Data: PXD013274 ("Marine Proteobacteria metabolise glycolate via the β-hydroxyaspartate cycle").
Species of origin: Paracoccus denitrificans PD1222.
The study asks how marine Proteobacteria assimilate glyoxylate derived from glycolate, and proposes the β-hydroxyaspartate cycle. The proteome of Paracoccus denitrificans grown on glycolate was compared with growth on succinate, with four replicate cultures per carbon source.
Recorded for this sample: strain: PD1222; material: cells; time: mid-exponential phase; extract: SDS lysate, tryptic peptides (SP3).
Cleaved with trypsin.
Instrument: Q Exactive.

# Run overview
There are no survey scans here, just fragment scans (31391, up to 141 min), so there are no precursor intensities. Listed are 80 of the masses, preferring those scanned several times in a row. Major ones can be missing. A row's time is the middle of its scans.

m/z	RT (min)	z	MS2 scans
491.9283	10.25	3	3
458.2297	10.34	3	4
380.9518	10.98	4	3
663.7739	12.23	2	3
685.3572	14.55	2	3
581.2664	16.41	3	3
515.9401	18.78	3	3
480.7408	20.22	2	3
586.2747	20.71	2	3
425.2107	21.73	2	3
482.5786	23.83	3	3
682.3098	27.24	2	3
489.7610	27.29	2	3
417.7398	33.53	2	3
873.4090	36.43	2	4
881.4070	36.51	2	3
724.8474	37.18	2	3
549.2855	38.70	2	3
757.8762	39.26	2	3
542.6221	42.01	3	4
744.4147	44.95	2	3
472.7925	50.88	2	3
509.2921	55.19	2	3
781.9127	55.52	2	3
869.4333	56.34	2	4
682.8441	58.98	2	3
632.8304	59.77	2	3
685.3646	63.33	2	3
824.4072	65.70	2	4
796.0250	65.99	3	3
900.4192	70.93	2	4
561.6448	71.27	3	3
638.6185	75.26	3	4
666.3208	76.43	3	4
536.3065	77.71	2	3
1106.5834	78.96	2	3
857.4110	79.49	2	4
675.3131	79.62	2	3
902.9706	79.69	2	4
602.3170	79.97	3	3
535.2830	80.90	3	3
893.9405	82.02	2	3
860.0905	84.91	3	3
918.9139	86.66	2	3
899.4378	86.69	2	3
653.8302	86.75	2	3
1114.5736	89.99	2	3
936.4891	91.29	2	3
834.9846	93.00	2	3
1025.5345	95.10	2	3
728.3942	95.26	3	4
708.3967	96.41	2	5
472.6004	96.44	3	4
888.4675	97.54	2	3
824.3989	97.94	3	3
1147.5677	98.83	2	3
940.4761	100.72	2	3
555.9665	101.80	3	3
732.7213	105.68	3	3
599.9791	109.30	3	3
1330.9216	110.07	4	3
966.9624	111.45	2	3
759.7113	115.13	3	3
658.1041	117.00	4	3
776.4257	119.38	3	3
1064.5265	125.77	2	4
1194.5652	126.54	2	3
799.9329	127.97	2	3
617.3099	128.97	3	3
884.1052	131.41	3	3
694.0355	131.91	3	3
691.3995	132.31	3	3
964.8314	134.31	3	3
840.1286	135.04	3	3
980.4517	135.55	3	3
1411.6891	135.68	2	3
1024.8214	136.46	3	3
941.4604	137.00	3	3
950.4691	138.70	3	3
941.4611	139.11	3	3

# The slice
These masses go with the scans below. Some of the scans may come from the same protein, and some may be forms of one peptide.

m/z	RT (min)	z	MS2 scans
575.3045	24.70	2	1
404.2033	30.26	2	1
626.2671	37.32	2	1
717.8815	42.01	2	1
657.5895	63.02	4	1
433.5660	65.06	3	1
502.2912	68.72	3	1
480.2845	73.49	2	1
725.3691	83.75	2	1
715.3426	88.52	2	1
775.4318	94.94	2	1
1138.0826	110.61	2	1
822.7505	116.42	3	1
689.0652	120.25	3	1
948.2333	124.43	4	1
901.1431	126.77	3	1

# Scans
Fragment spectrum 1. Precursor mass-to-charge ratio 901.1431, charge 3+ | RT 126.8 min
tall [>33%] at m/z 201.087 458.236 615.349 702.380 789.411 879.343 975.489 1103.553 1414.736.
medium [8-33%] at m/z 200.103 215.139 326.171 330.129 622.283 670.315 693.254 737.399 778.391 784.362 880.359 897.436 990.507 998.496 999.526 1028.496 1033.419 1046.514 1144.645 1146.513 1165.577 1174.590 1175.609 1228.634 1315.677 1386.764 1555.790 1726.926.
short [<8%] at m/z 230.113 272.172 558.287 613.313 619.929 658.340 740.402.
Likeliest peptide: AEEIFLMRPDLVLAGAWSSPETIR
Posterior probability: 99%
Protein: Periplasmic binding protein (Pden_4383, A1BAA3)
Identified fragments: 789.411 = y7 | 975.489 = y8 | 1103.553 = y10 | 615.349 = y5 | 702.380 = y6 | 1414.736 = b12 | 201.087 = b2 | 330.129 = b3 | 1174.590 = y11 | 215.139 = internal TI | 1046.514 = y9 | 1315.677 = b11 | 990.507 = b8 | 1726.926 = b16 | 326.171 = internal PDL | 200.103 = internal AGA | 658.340 = b11(2+)

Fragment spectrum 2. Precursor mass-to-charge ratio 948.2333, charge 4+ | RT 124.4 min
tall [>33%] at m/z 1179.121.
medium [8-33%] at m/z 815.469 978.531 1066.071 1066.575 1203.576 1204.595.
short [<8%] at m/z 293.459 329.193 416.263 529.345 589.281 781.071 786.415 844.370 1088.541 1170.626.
Likeliest peptide: MILC(cam)AGESLIDMVPEGANYRPLPGGAVYNTAIALGR
Posterior probability: 90%
Protein: PfkB domain protein (Pden_2946, A1B686)
Identified fragments: 1179.121 = y23(2+) | 1203.576 = b11 | 1066.575 = y21(2+) M+1 | 1066.071 = y21(2+) | 978.531 = y9 | 815.469 = y8 | 786.415 = y23(3+) | 1088.541 = b10 | 589.281 = b5 | 844.370 = b8-18 | 416.263 = y4 | 529.345 = y5

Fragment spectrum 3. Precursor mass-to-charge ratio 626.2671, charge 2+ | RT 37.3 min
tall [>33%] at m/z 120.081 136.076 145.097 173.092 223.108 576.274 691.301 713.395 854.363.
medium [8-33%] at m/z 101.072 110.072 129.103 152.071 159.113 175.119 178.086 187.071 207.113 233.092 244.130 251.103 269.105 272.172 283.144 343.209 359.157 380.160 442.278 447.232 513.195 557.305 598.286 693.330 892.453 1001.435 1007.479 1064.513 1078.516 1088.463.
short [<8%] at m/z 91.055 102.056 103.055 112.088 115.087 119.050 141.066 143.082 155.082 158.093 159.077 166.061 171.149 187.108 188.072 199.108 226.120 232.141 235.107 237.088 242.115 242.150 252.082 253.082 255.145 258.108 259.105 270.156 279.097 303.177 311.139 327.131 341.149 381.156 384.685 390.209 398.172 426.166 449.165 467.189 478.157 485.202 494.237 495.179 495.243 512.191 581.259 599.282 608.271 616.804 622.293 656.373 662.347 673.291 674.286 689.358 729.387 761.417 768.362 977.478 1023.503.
Likeliest peptide: YSFYDEGSAGR
Posterior probability: 99%
Protein: PfkB domain protein (Pden_2946, A1B686)
Identified fragments: 136.076 = Y immonium | 120.081 = F immonium | 691.301 = y7 | 854.363 = y8 | 223.108 = a2 | 576.274 = y6 | 1001.435 = y9 | 447.232 = y5 | 513.195 = internal SFYD | 251.103 = b2 | 283.144 = internal FY-28 | 1088.463 = y10 | 380.160 = b3-18 | 175.119 = y1 | 233.092 = b2-18 | 207.113 = internal SF-28 | 187.071 = internal EG | 102.056 = E immonium | 235.107 = internal SF | 311.139 = internal FY | 390.209 = y4 | 398.172 = b3 | 279.097 = internal YD | 426.166 = internal FYD | 158.093 = y1-17 | 159.077 = internal SA | 112.088 = R-17 immonium | 141.066 = internal SA-18 | 303.177 = y3 | 232.141 = y2 | 673.291 = y7-18
Probably mixed in: SVSGGGLAFEGNR (2+, m/z 625.81): 187.108 = b2 | 622.293 = y5 | 693.330 = y6 | 977.478 = y10 | 1064.513 = y11

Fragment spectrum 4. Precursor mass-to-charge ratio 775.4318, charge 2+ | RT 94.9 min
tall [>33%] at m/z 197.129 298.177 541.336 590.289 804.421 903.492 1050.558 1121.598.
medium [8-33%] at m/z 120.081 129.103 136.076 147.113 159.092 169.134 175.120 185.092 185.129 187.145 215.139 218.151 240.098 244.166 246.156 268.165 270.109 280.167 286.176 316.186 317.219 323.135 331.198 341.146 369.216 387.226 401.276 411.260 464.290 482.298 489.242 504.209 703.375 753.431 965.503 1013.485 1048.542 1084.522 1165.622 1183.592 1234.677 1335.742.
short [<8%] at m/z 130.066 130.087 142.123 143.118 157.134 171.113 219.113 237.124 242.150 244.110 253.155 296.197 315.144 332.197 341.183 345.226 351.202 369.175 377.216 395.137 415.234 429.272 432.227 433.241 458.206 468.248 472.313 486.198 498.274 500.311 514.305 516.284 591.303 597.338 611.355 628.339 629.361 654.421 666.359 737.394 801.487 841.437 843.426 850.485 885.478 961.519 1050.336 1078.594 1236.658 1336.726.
Likeliest peptide: LTTLAFVTLTGGEAR
Posterior probability: 99%
Protein: PfkB domain protein (Pden_2946, A1B686)
Identified fragments: 1050.558 = y10 | 804.421 = y8 | 298.177 = b3-18 | 903.492 = y9 | 1121.598 = y11 | 590.289 = y6 | 197.129 = b2-18 | 215.139 = b2 | 489.242 = y5 | 187.145 = a2 | 703.375 = y7 | 120.081 = F immonium | 175.120 = y1 | 246.156 = y2 | 286.176 = internal TLA | 316.186 = b3 | 387.226 = internal TTLA | 268.165 = internal TLA-18 | 1335.742 = y13 | 482.298 = b5-18 | 411.260 = b4-18 | 1234.677 = y12 | 401.276 = a4 | 185.129 = internal LA | 157.134 = internal LA-28 | 500.311 = b5 | 429.272 = b4 | 219.113 = internal AF | 629.361 = b6-18 | 332.197 = internal LAF | 885.478 = y9-18 | 472.313 = a5

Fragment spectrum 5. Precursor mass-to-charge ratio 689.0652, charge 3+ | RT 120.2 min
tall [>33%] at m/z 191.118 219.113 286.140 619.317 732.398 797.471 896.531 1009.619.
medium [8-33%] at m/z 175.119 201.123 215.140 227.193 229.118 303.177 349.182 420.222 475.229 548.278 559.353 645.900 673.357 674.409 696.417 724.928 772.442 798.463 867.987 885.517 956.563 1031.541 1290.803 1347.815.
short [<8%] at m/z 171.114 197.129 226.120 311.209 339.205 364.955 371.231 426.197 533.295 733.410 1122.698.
Likeliest peptide: AFLGDLTGPALIVTHGITLR
Posterior probability: 99%
Protein: Phosphoglycerate mutase (Pden_1751, A1B2V4)
Identified fragments: 191.118 = a2 | 219.113 = b2 | 1009.619 = y9 | 896.531 = y8 | 797.471 = y7 | 286.140 = internal LGD | 674.409 = y13(2+) | 175.119 = y1 | 645.900 = y12(2+) | 724.928 = y14(2+) | 1290.803 = y12 | 559.353 = y5 | 696.417 = y6 | 201.123 = internal VT | 1347.815 = y13 | 229.118 = internal DL | 215.140 = internal LT | 197.129 = internal LT-18 | 1122.698 = y10 | 171.114 = internal LG | 339.205 = internal GPAL | 226.120 = internal GPA
Probably mixed in: TTTEVASDMVADILAQASSR (3+, m/z 689.34): 349.182 = y3 | 420.222 = y4 | 548.278 = y5 | 619.317 = y6 | 732.398 = y7

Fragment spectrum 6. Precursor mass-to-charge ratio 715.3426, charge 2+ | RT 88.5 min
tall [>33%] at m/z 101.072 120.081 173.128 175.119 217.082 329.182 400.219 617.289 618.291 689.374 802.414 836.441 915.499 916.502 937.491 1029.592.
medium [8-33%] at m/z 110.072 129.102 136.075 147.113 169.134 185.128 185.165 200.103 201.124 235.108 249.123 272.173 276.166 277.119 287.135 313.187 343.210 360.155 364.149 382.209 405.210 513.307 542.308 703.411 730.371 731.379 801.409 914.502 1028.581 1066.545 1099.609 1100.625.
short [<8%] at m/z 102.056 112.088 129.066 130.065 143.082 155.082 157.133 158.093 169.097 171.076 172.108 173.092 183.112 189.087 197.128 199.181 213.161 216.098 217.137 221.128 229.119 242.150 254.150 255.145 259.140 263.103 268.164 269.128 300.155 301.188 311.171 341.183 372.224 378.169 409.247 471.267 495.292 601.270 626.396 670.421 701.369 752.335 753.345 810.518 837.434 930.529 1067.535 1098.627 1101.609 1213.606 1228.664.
Likeliest peptide: TDFETFFAQAPR
Posterior probability: 99%
Protein: DUF2200 domain-containing protein (Pden_0118, A1AY91)
Identified fragments: 120.081 = F immonium | 689.374 = y6 | 937.491 = y8 | 101.072 = Q immonium | 836.441 = y7 | 175.119 = y1 | 217.082 = b2 | 542.308 = y5 | 272.173 = y2 | 1066.545 = y9 | 343.210 = y3 | 364.149 = b3 | 360.155 = internal FET-18 | 189.087 = a2 | 471.267 = y4 | 255.145 = y2-17 | 102.056 = E immonium | 1213.606 = y10 | 378.169 = internal FET | 158.093 = y1-17 | 112.088 = R-17 immonium
Probably mixed in: TGGAIVNIASISGLR (2+, m/z 714.91): 216.098 = b3 | 287.135 = b4 | 400.219 = b5 | 703.411 = y7

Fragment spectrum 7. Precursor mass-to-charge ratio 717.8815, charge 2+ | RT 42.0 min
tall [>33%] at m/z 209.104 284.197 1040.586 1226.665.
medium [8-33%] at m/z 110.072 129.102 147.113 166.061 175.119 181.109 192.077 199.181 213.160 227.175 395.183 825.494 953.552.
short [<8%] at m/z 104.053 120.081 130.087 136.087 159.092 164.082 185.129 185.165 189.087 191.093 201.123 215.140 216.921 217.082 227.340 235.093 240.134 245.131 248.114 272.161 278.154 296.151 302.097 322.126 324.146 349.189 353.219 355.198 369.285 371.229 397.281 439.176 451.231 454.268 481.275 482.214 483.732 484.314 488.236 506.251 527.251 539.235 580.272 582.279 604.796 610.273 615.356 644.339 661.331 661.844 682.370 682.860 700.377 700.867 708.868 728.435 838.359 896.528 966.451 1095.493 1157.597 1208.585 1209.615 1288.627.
Likeliest peptide: AHWSGAPLAAQAVR
Posterior probability: 99%
Protein: PfkB domain protein (Pden_2946, A1B686)
Identified fragments: 209.104 = b2 | 1226.665 = y12 | 1040.586 = y11 | 825.494 = y8 | 395.183 = b3 | 181.109 = a2 | 953.552 = y10 | 110.072 = H immonium | 175.119 = y1 | 610.273 = b6 | 896.528 = y9 | 353.219 = internal APLA | 482.214 = b4 | 324.146 = internal HW | 582.279 = a6 | 159.092 = W immonium | 539.235 = b5 | 185.129 = internal LA | 682.370 = y13(2+) | 296.151 = internal HW-28 | 191.093 = b2-18 | 615.356 = y6 | 728.435 = y7 | 481.275 = internal PLAAQ

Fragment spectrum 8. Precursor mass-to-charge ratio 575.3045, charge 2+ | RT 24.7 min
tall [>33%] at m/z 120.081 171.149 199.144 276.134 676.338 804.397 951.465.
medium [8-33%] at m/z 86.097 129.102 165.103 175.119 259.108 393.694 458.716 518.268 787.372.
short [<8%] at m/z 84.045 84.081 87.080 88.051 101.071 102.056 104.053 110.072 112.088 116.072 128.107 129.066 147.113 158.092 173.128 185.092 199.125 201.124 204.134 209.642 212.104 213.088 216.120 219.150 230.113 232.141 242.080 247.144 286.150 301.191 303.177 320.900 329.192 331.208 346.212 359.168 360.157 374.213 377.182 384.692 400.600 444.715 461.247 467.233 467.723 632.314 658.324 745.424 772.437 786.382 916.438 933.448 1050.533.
Likeliest peptide: VVFQTGGSAGAR
Posterior probability: 99%
Protein: PfkB domain protein (Pden_2946, A1B686)
Identified fragments: 676.338 = y8 | 120.081 = F immonium | 171.149 = a2 | 199.144 = b2 | 951.465 = y10 | 276.134 = internal FQ | 804.397 = y9 | 175.119 = y1 | 787.372 = y9-17 | 518.268 = y6 | 393.694 = y9-18(2+) | 101.071 = Q immonium | 786.382 = y9-18 | 84.045 = Q-17 immonium | 303.177 = y3 | 467.233 = y10-18(2+) | 219.150 = internal VF-28 | 374.213 = y4 | 467.723 = y10-17(2+) | 658.324 = y8-18 | 247.144 = internal VF | 129.066 = internal AG | 346.212 = b3 | 1050.533 = y11 | 359.168 = internal FQT-18 | 230.113 = internal QT | 112.088 = R-17 immonium | 933.448 = y10-18 | 212.104 = internal QT-18 | 158.092 = y1-17 | 286.150 = y3-17 | 461.247 = y5 | 377.182 = internal FQT

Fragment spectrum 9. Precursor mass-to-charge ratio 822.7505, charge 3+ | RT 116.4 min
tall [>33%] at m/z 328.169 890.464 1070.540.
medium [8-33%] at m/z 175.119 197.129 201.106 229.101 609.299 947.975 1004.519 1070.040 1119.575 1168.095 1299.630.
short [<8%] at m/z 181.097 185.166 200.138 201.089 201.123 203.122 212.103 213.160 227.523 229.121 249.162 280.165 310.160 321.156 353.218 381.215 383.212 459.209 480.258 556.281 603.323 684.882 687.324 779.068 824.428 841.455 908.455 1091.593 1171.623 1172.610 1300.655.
Likeliest peptide: MPVMLDPNIRPFFIADEAAYR
Posterior probability: 99%
Protein: PfkB domain protein (Pden_2946, A1B686)
Identified fragments: 890.464 = y15(2+) | 328.169 = b3 | 1070.540 = y18(2+) M+1 | 197.129 = internal PV | 1070.040 = y18(2+) | 609.299 = y5 | 1004.519 = y17(2+) | 947.975 = y16(2+) | 1119.575 = y19(2+) | 229.101 = b2 | 175.119 = y1 | 201.106 = a2 | 1299.630 = y11 | 1168.095 = y20(2+) | 459.209 = b4 | 556.281 = internal PVMLD | 687.324 = b6 | 229.121 = internal LD | 480.258 = y4 | 201.123 = internal LD-28 | 908.455 = y8 | 212.103 = internal PN | 779.068 = y20(3+) | 321.156 = y2-17 | 310.160 = b3-18 | 201.089 = internal EA

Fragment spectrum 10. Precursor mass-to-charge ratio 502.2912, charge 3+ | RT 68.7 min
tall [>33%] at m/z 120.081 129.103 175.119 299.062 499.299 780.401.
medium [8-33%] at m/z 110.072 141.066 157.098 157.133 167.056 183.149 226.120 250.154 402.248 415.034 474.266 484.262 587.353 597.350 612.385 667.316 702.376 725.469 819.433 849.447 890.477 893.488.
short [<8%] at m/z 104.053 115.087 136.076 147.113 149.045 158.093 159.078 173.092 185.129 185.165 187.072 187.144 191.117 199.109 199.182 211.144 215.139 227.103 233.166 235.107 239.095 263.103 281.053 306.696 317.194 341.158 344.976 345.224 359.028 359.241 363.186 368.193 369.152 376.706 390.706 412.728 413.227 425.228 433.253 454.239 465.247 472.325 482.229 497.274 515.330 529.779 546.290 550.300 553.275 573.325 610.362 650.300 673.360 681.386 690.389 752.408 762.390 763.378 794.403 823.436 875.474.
Likeliest peptide: SSGHLANILIPQVR
Posterior probability: 99%
Protein: Allergen V5/Tpx-1 family protein (Pden_2003, A1B3K1)
Identified fragments: 499.299 = y4 | 780.401 = b8 | 175.119 = y1 | 612.385 = y5 | 667.316 = b7 | 250.154 = y4(2+) | 893.488 = b9 | 402.248 = y3 | 110.072 = H immonium | 725.469 = y6 | 553.275 = b6 | 369.152 = b4 | 306.696 = y5(2+) | 752.408 = a8 | 158.093 = y1-17 | 762.390 = b8-18 | 763.378 = b8-17 | 875.474 = b9-18 | 390.706 = b8(2+) | 341.158 = a4
Probably mixed in: GVFDIEAVR (2+, m/z 503.27): 157.098 = b2 | 345.224 = y3 | 474.266 = y4 | 587.353 = y5 | 702.376 = y6 | 849.447 = y7

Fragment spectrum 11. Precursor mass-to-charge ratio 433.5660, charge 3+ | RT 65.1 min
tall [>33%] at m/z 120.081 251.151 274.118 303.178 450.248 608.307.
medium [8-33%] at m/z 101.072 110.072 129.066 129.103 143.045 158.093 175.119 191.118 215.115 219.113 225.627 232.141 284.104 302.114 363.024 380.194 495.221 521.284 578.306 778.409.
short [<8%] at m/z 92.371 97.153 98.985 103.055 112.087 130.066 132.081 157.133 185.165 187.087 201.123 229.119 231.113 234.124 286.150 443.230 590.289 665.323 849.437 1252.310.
Likeliest peptide: LHEIDIGAFAGR
Posterior probability: 99%
Protein: Phosphoglycerate mutase (Pden_1751, A1B2V4)
Identified fragments: 120.081 = F immonium | 303.178 = y3 | 450.248 = y4 | 251.151 = b2 | 608.307 = b5 | 578.306 = y6 | 380.194 = b3 | 232.141 = y2 | 175.119 = y1 | 110.072 = H immonium | 191.118 = internal AF-28 | 521.284 = y5 | 225.627 = y4(2+) | 101.072 = internal GA-28 | 778.409 = b7 | 495.221 = internal HEID | 219.113 = internal AF | 215.115 = y2-17 | 158.093 = y1-17 | 129.066 = internal GA | 286.150 = y3-17 | 112.087 = R-17 immonium | 590.289 = b5-18 | 201.123 = internal ID-28 | 229.119 = internal ID

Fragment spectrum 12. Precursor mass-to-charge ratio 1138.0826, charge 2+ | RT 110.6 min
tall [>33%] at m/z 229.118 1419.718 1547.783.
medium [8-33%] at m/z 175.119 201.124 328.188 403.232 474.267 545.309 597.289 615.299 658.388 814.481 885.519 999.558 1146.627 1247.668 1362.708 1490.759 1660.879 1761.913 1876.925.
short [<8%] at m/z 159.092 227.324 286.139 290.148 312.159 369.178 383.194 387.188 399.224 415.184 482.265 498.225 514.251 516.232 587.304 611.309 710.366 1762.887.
Likeliest peptide: VEVADTIGAGDTFNAGVLAALDR
Posterior probability: 99%
Protein: PfkB domain protein (Pden_2946, A1B686)
Identified fragments: 1547.783 = y16 | 1419.718 = y14 | 229.118 = b2 | 175.119 = y1 | 1247.668 = y12 | 328.188 = b3 | 1490.759 = y15 | 658.388 = y6 | 474.267 = y4 | 545.309 = y5 | 597.289 = b6-18 | 814.481 = y8 | 1660.879 = y17 | 615.299 = b6 | 403.232 = y3 | 999.558 = y10 | 1146.627 = y11 | 1362.708 = y13 | 201.124 = a2 | 1761.913 = y18 | 885.519 = y9 | 1876.925 = y19 | 514.251 = b5 | 415.184 = internal EVAD | 710.366 = y14(2+) | 290.148 = y2 | 286.139 = internal VAD | 387.188 = internal VADT | 399.224 = b4 | 587.304 = a6

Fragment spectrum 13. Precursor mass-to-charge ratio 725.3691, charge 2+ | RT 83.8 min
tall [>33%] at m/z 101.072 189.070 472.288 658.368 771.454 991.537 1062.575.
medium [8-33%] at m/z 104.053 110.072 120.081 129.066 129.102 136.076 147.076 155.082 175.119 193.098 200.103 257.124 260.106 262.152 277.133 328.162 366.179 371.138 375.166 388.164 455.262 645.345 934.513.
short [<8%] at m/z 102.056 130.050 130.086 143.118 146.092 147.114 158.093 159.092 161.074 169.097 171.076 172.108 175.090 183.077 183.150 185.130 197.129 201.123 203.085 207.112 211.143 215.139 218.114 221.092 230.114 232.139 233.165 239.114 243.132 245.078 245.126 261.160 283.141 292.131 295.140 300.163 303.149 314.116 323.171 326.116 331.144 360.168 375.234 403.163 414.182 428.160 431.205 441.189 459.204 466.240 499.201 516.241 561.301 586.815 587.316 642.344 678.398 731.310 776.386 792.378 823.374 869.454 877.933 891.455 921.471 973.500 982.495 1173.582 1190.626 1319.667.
Likeliest peptide: MGAQAGYLWPISR
Posterior probability: 99%
Protein: PfkB domain protein (Pden_2946, A1B686)
Identified fragments: 472.288 = y4 | 991.537 = y8 | 1062.575 = y9 | 658.368 = y5 | 771.454 = y6 | 189.070 = b2 | 101.072 = Q immonium | 260.106 = b3 | 257.124 = internal GAQ | 200.103 = internal AQ | 136.076 = Y immonium | 175.119 = y1 | 934.513 = y7 | 388.164 = b4 | 104.053 = M immonium | 371.138 = b4-17 | 455.262 = y4-17 | 262.152 = y2 | 129.066 = internal GA | 328.162 = internal GAQA | 193.098 = internal GY-28 | 1190.626 = y10 | 375.234 = y3 | 201.123 = internal IS | 172.108 = internal AQ-28 | 586.815 = y10-18(2+) | 360.168 = a4 | 159.092 = W immonium | 211.143 = internal PI | 459.204 = b5 | 499.201 = b6-17 | 183.150 = internal PI-28 | 161.074 = a2 | 245.126 = y2-17 | 792.378 = b8 | 221.092 = internal GY | 431.205 = a5 | 292.131 = internal AGY | 441.189 = b5-18 | 158.093 = y1-17

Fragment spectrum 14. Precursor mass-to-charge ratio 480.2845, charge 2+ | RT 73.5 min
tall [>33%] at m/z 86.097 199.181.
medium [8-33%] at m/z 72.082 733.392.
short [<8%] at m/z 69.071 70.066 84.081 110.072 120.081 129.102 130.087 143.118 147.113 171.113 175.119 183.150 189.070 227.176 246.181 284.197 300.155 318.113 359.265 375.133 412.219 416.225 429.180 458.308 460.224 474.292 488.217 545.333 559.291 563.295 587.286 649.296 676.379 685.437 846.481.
Likeliest peptide: LIGMADLVK
Posterior probability: 99%
Protein: PfkB domain protein (Pden_2946, A1B686)
Identified fragments: 86.097 = L/I immonium | 199.181 = a2 | 733.392 = y7 | 72.082 = V immonium | 227.176 = b2 | 284.197 = b3 | 846.481 = y8 | 147.113 = y1 | 246.181 = y2 | 375.133 = internal GMAD | 171.113 = internal IG | 359.265 = y3 | 545.333 = y5 | 129.102 = y1-18 | 189.070 = internal GM | 474.292 = y4 | 84.081 = K-17 immonium | 130.087 = y1-17 | 300.155 = internal ADL | 318.113 = internal MAD | 143.118 = internal IG-28

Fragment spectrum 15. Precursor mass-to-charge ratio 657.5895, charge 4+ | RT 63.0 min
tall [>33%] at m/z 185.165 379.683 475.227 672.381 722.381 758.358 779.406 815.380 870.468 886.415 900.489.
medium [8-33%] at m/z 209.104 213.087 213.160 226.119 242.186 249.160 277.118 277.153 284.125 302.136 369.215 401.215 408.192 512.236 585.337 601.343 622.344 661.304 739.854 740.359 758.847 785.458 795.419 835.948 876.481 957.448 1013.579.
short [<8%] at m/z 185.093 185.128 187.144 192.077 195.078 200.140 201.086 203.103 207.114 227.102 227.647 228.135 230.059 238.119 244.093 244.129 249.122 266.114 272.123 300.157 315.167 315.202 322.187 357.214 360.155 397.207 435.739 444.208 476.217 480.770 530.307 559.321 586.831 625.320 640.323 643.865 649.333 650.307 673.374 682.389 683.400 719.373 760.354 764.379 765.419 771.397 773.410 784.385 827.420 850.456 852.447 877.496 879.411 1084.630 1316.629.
Likeliest peptide: LKQEGYRPSIAAENIAAGPWGQDR
Posterior probability: 99%
Protein: Allergen V5/Tpx-1 family protein (Pden_2003, A1B3K1)
Identified fragments: 779.406 = b14(2+) | 815.380 = y7 | 886.415 = y8 | 758.358 = y6 | 722.381 = b13(2+) | 475.227 = y4 | 379.683 = y6(2+) | 957.448 = y9 | 661.304 = y5 | 835.948 = b15(2+) | 226.119 = internal AGP | 408.192 = y7(2+) | 622.344 = b11(2+) | 369.215 = internal PSIA | 242.186 = b2 | 200.140 = internal NI-28 | 228.135 = internal NI | 201.086 = internal AE | 719.373 = b6 | 185.093 = internal PS | 185.128 = internal IA | 586.831 = b10(2+) | 272.123 = internal AAE | 244.093 = internal EN | 238.119 = y4(2+)

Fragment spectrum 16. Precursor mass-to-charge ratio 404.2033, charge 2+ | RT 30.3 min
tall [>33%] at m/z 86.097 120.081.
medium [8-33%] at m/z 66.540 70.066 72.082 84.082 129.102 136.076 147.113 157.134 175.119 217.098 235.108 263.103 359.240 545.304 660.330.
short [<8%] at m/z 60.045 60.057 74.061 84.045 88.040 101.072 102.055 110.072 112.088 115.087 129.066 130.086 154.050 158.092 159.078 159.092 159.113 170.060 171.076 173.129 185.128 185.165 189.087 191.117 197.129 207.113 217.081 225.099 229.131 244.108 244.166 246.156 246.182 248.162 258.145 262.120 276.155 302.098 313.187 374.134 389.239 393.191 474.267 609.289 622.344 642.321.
Likeliest peptide: FDADLAR
Posterior probability: 98%
Protein: Periplasmic binding protein (Pden_4383, A1BAA3)
Identified fragments: 120.081 = F immonium | 86.097 = L/I immonium | 545.304 = y5 | 660.330 = y6 | 359.240 = y3 | 235.108 = a2 | 175.119 = y1 | 263.103 = b2 | 157.134 = internal LA-28 | 474.267 = y4 | 246.156 = y2 | 112.088 = R-17 immonium | 185.128 = internal LA | 229.131 = y2-17 | 88.040 = D immonium | 158.092 = y1-17 | 302.098 = internal DAD | 642.321 = y6-18

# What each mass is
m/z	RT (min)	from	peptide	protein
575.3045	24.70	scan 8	VVFQTGGSAGAR	PfkB domain protein (A1B686)
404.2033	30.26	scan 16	FDADLAR	Periplasmic binding protein (A1BAA3)
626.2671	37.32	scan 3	YSFYDEGSAGR	PfkB domain protein (A1B686)
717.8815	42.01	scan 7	AHWSGAPLAAQAVR	PfkB domain protein (A1B686)
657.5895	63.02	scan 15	LKQEGYRPSIAAENIAAGPWGQDR	Allergen V5/Tpx-1 family protein (A1B3K1)
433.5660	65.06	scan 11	LHEIDIGAFAGR	Phosphoglycerate mutase (A1B2V4)
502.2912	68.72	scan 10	SSGHLANILIPQVR	Allergen V5/Tpx-1 family protein (A1B3K1)
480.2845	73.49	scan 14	LIGMADLVK	PfkB domain protein (A1B686)
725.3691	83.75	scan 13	MGAQAGYLWPISR	PfkB domain protein (A1B686)
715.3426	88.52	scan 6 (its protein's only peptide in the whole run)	TDFETFFAQAPR	DUF2200 domain-containing protein (A1AY91) (rests on one peptide)
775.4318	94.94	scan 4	LTTLAFVTLTGGEAR	PfkB domain protein (A1B686)
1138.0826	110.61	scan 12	VEVADTIGAGDTFNAGVLAALDR	PfkB domain protein (A1B686)
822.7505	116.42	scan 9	MPVMLDPNIRPFFIADEAAYR	PfkB domain protein (A1B686)
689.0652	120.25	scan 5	AFLGDLTGPALIVTHGITLR	Phosphoglycerate mutase (A1B2V4)
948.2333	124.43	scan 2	MILC(cam)AGESLIDMVPEGANYRPLPGGAVYNTAIALGR	PfkB domain protein (A1B686)
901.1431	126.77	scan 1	AEEIFLMRPDLVLAGAWSSPETIR	Periplasmic binding protein (A1BAA3)

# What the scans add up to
- Scans 1 and 16: 2 peptides of Periplasmic binding protein (Pden_4383, A1BAA3). These scans cover residues 76-99 and 144-150 of its 278 residues.
- Scans 2, 3, 4, 7, 8, 9, 12, 13 and 14: 9 peptides of PfkB domain protein (Pden_2946, A1B686). These scans cover residues 1-49, 76-101, 145-165, 171-179 and 208-256 of its 306 residues.
- Scans 5 and 11: 2 peptides of Phosphoglycerate mutase (Pden_1751, A1B2V4). These scans cover residues 84-95 and 134-153 of its 189 residues.
- Scans 10 and 15: 2 peptides of Allergen V5/Tpx-1 family protein (Pden_2003, A1B3K1). These scans cover residues 71-94 and 102-115 of its 140 residues.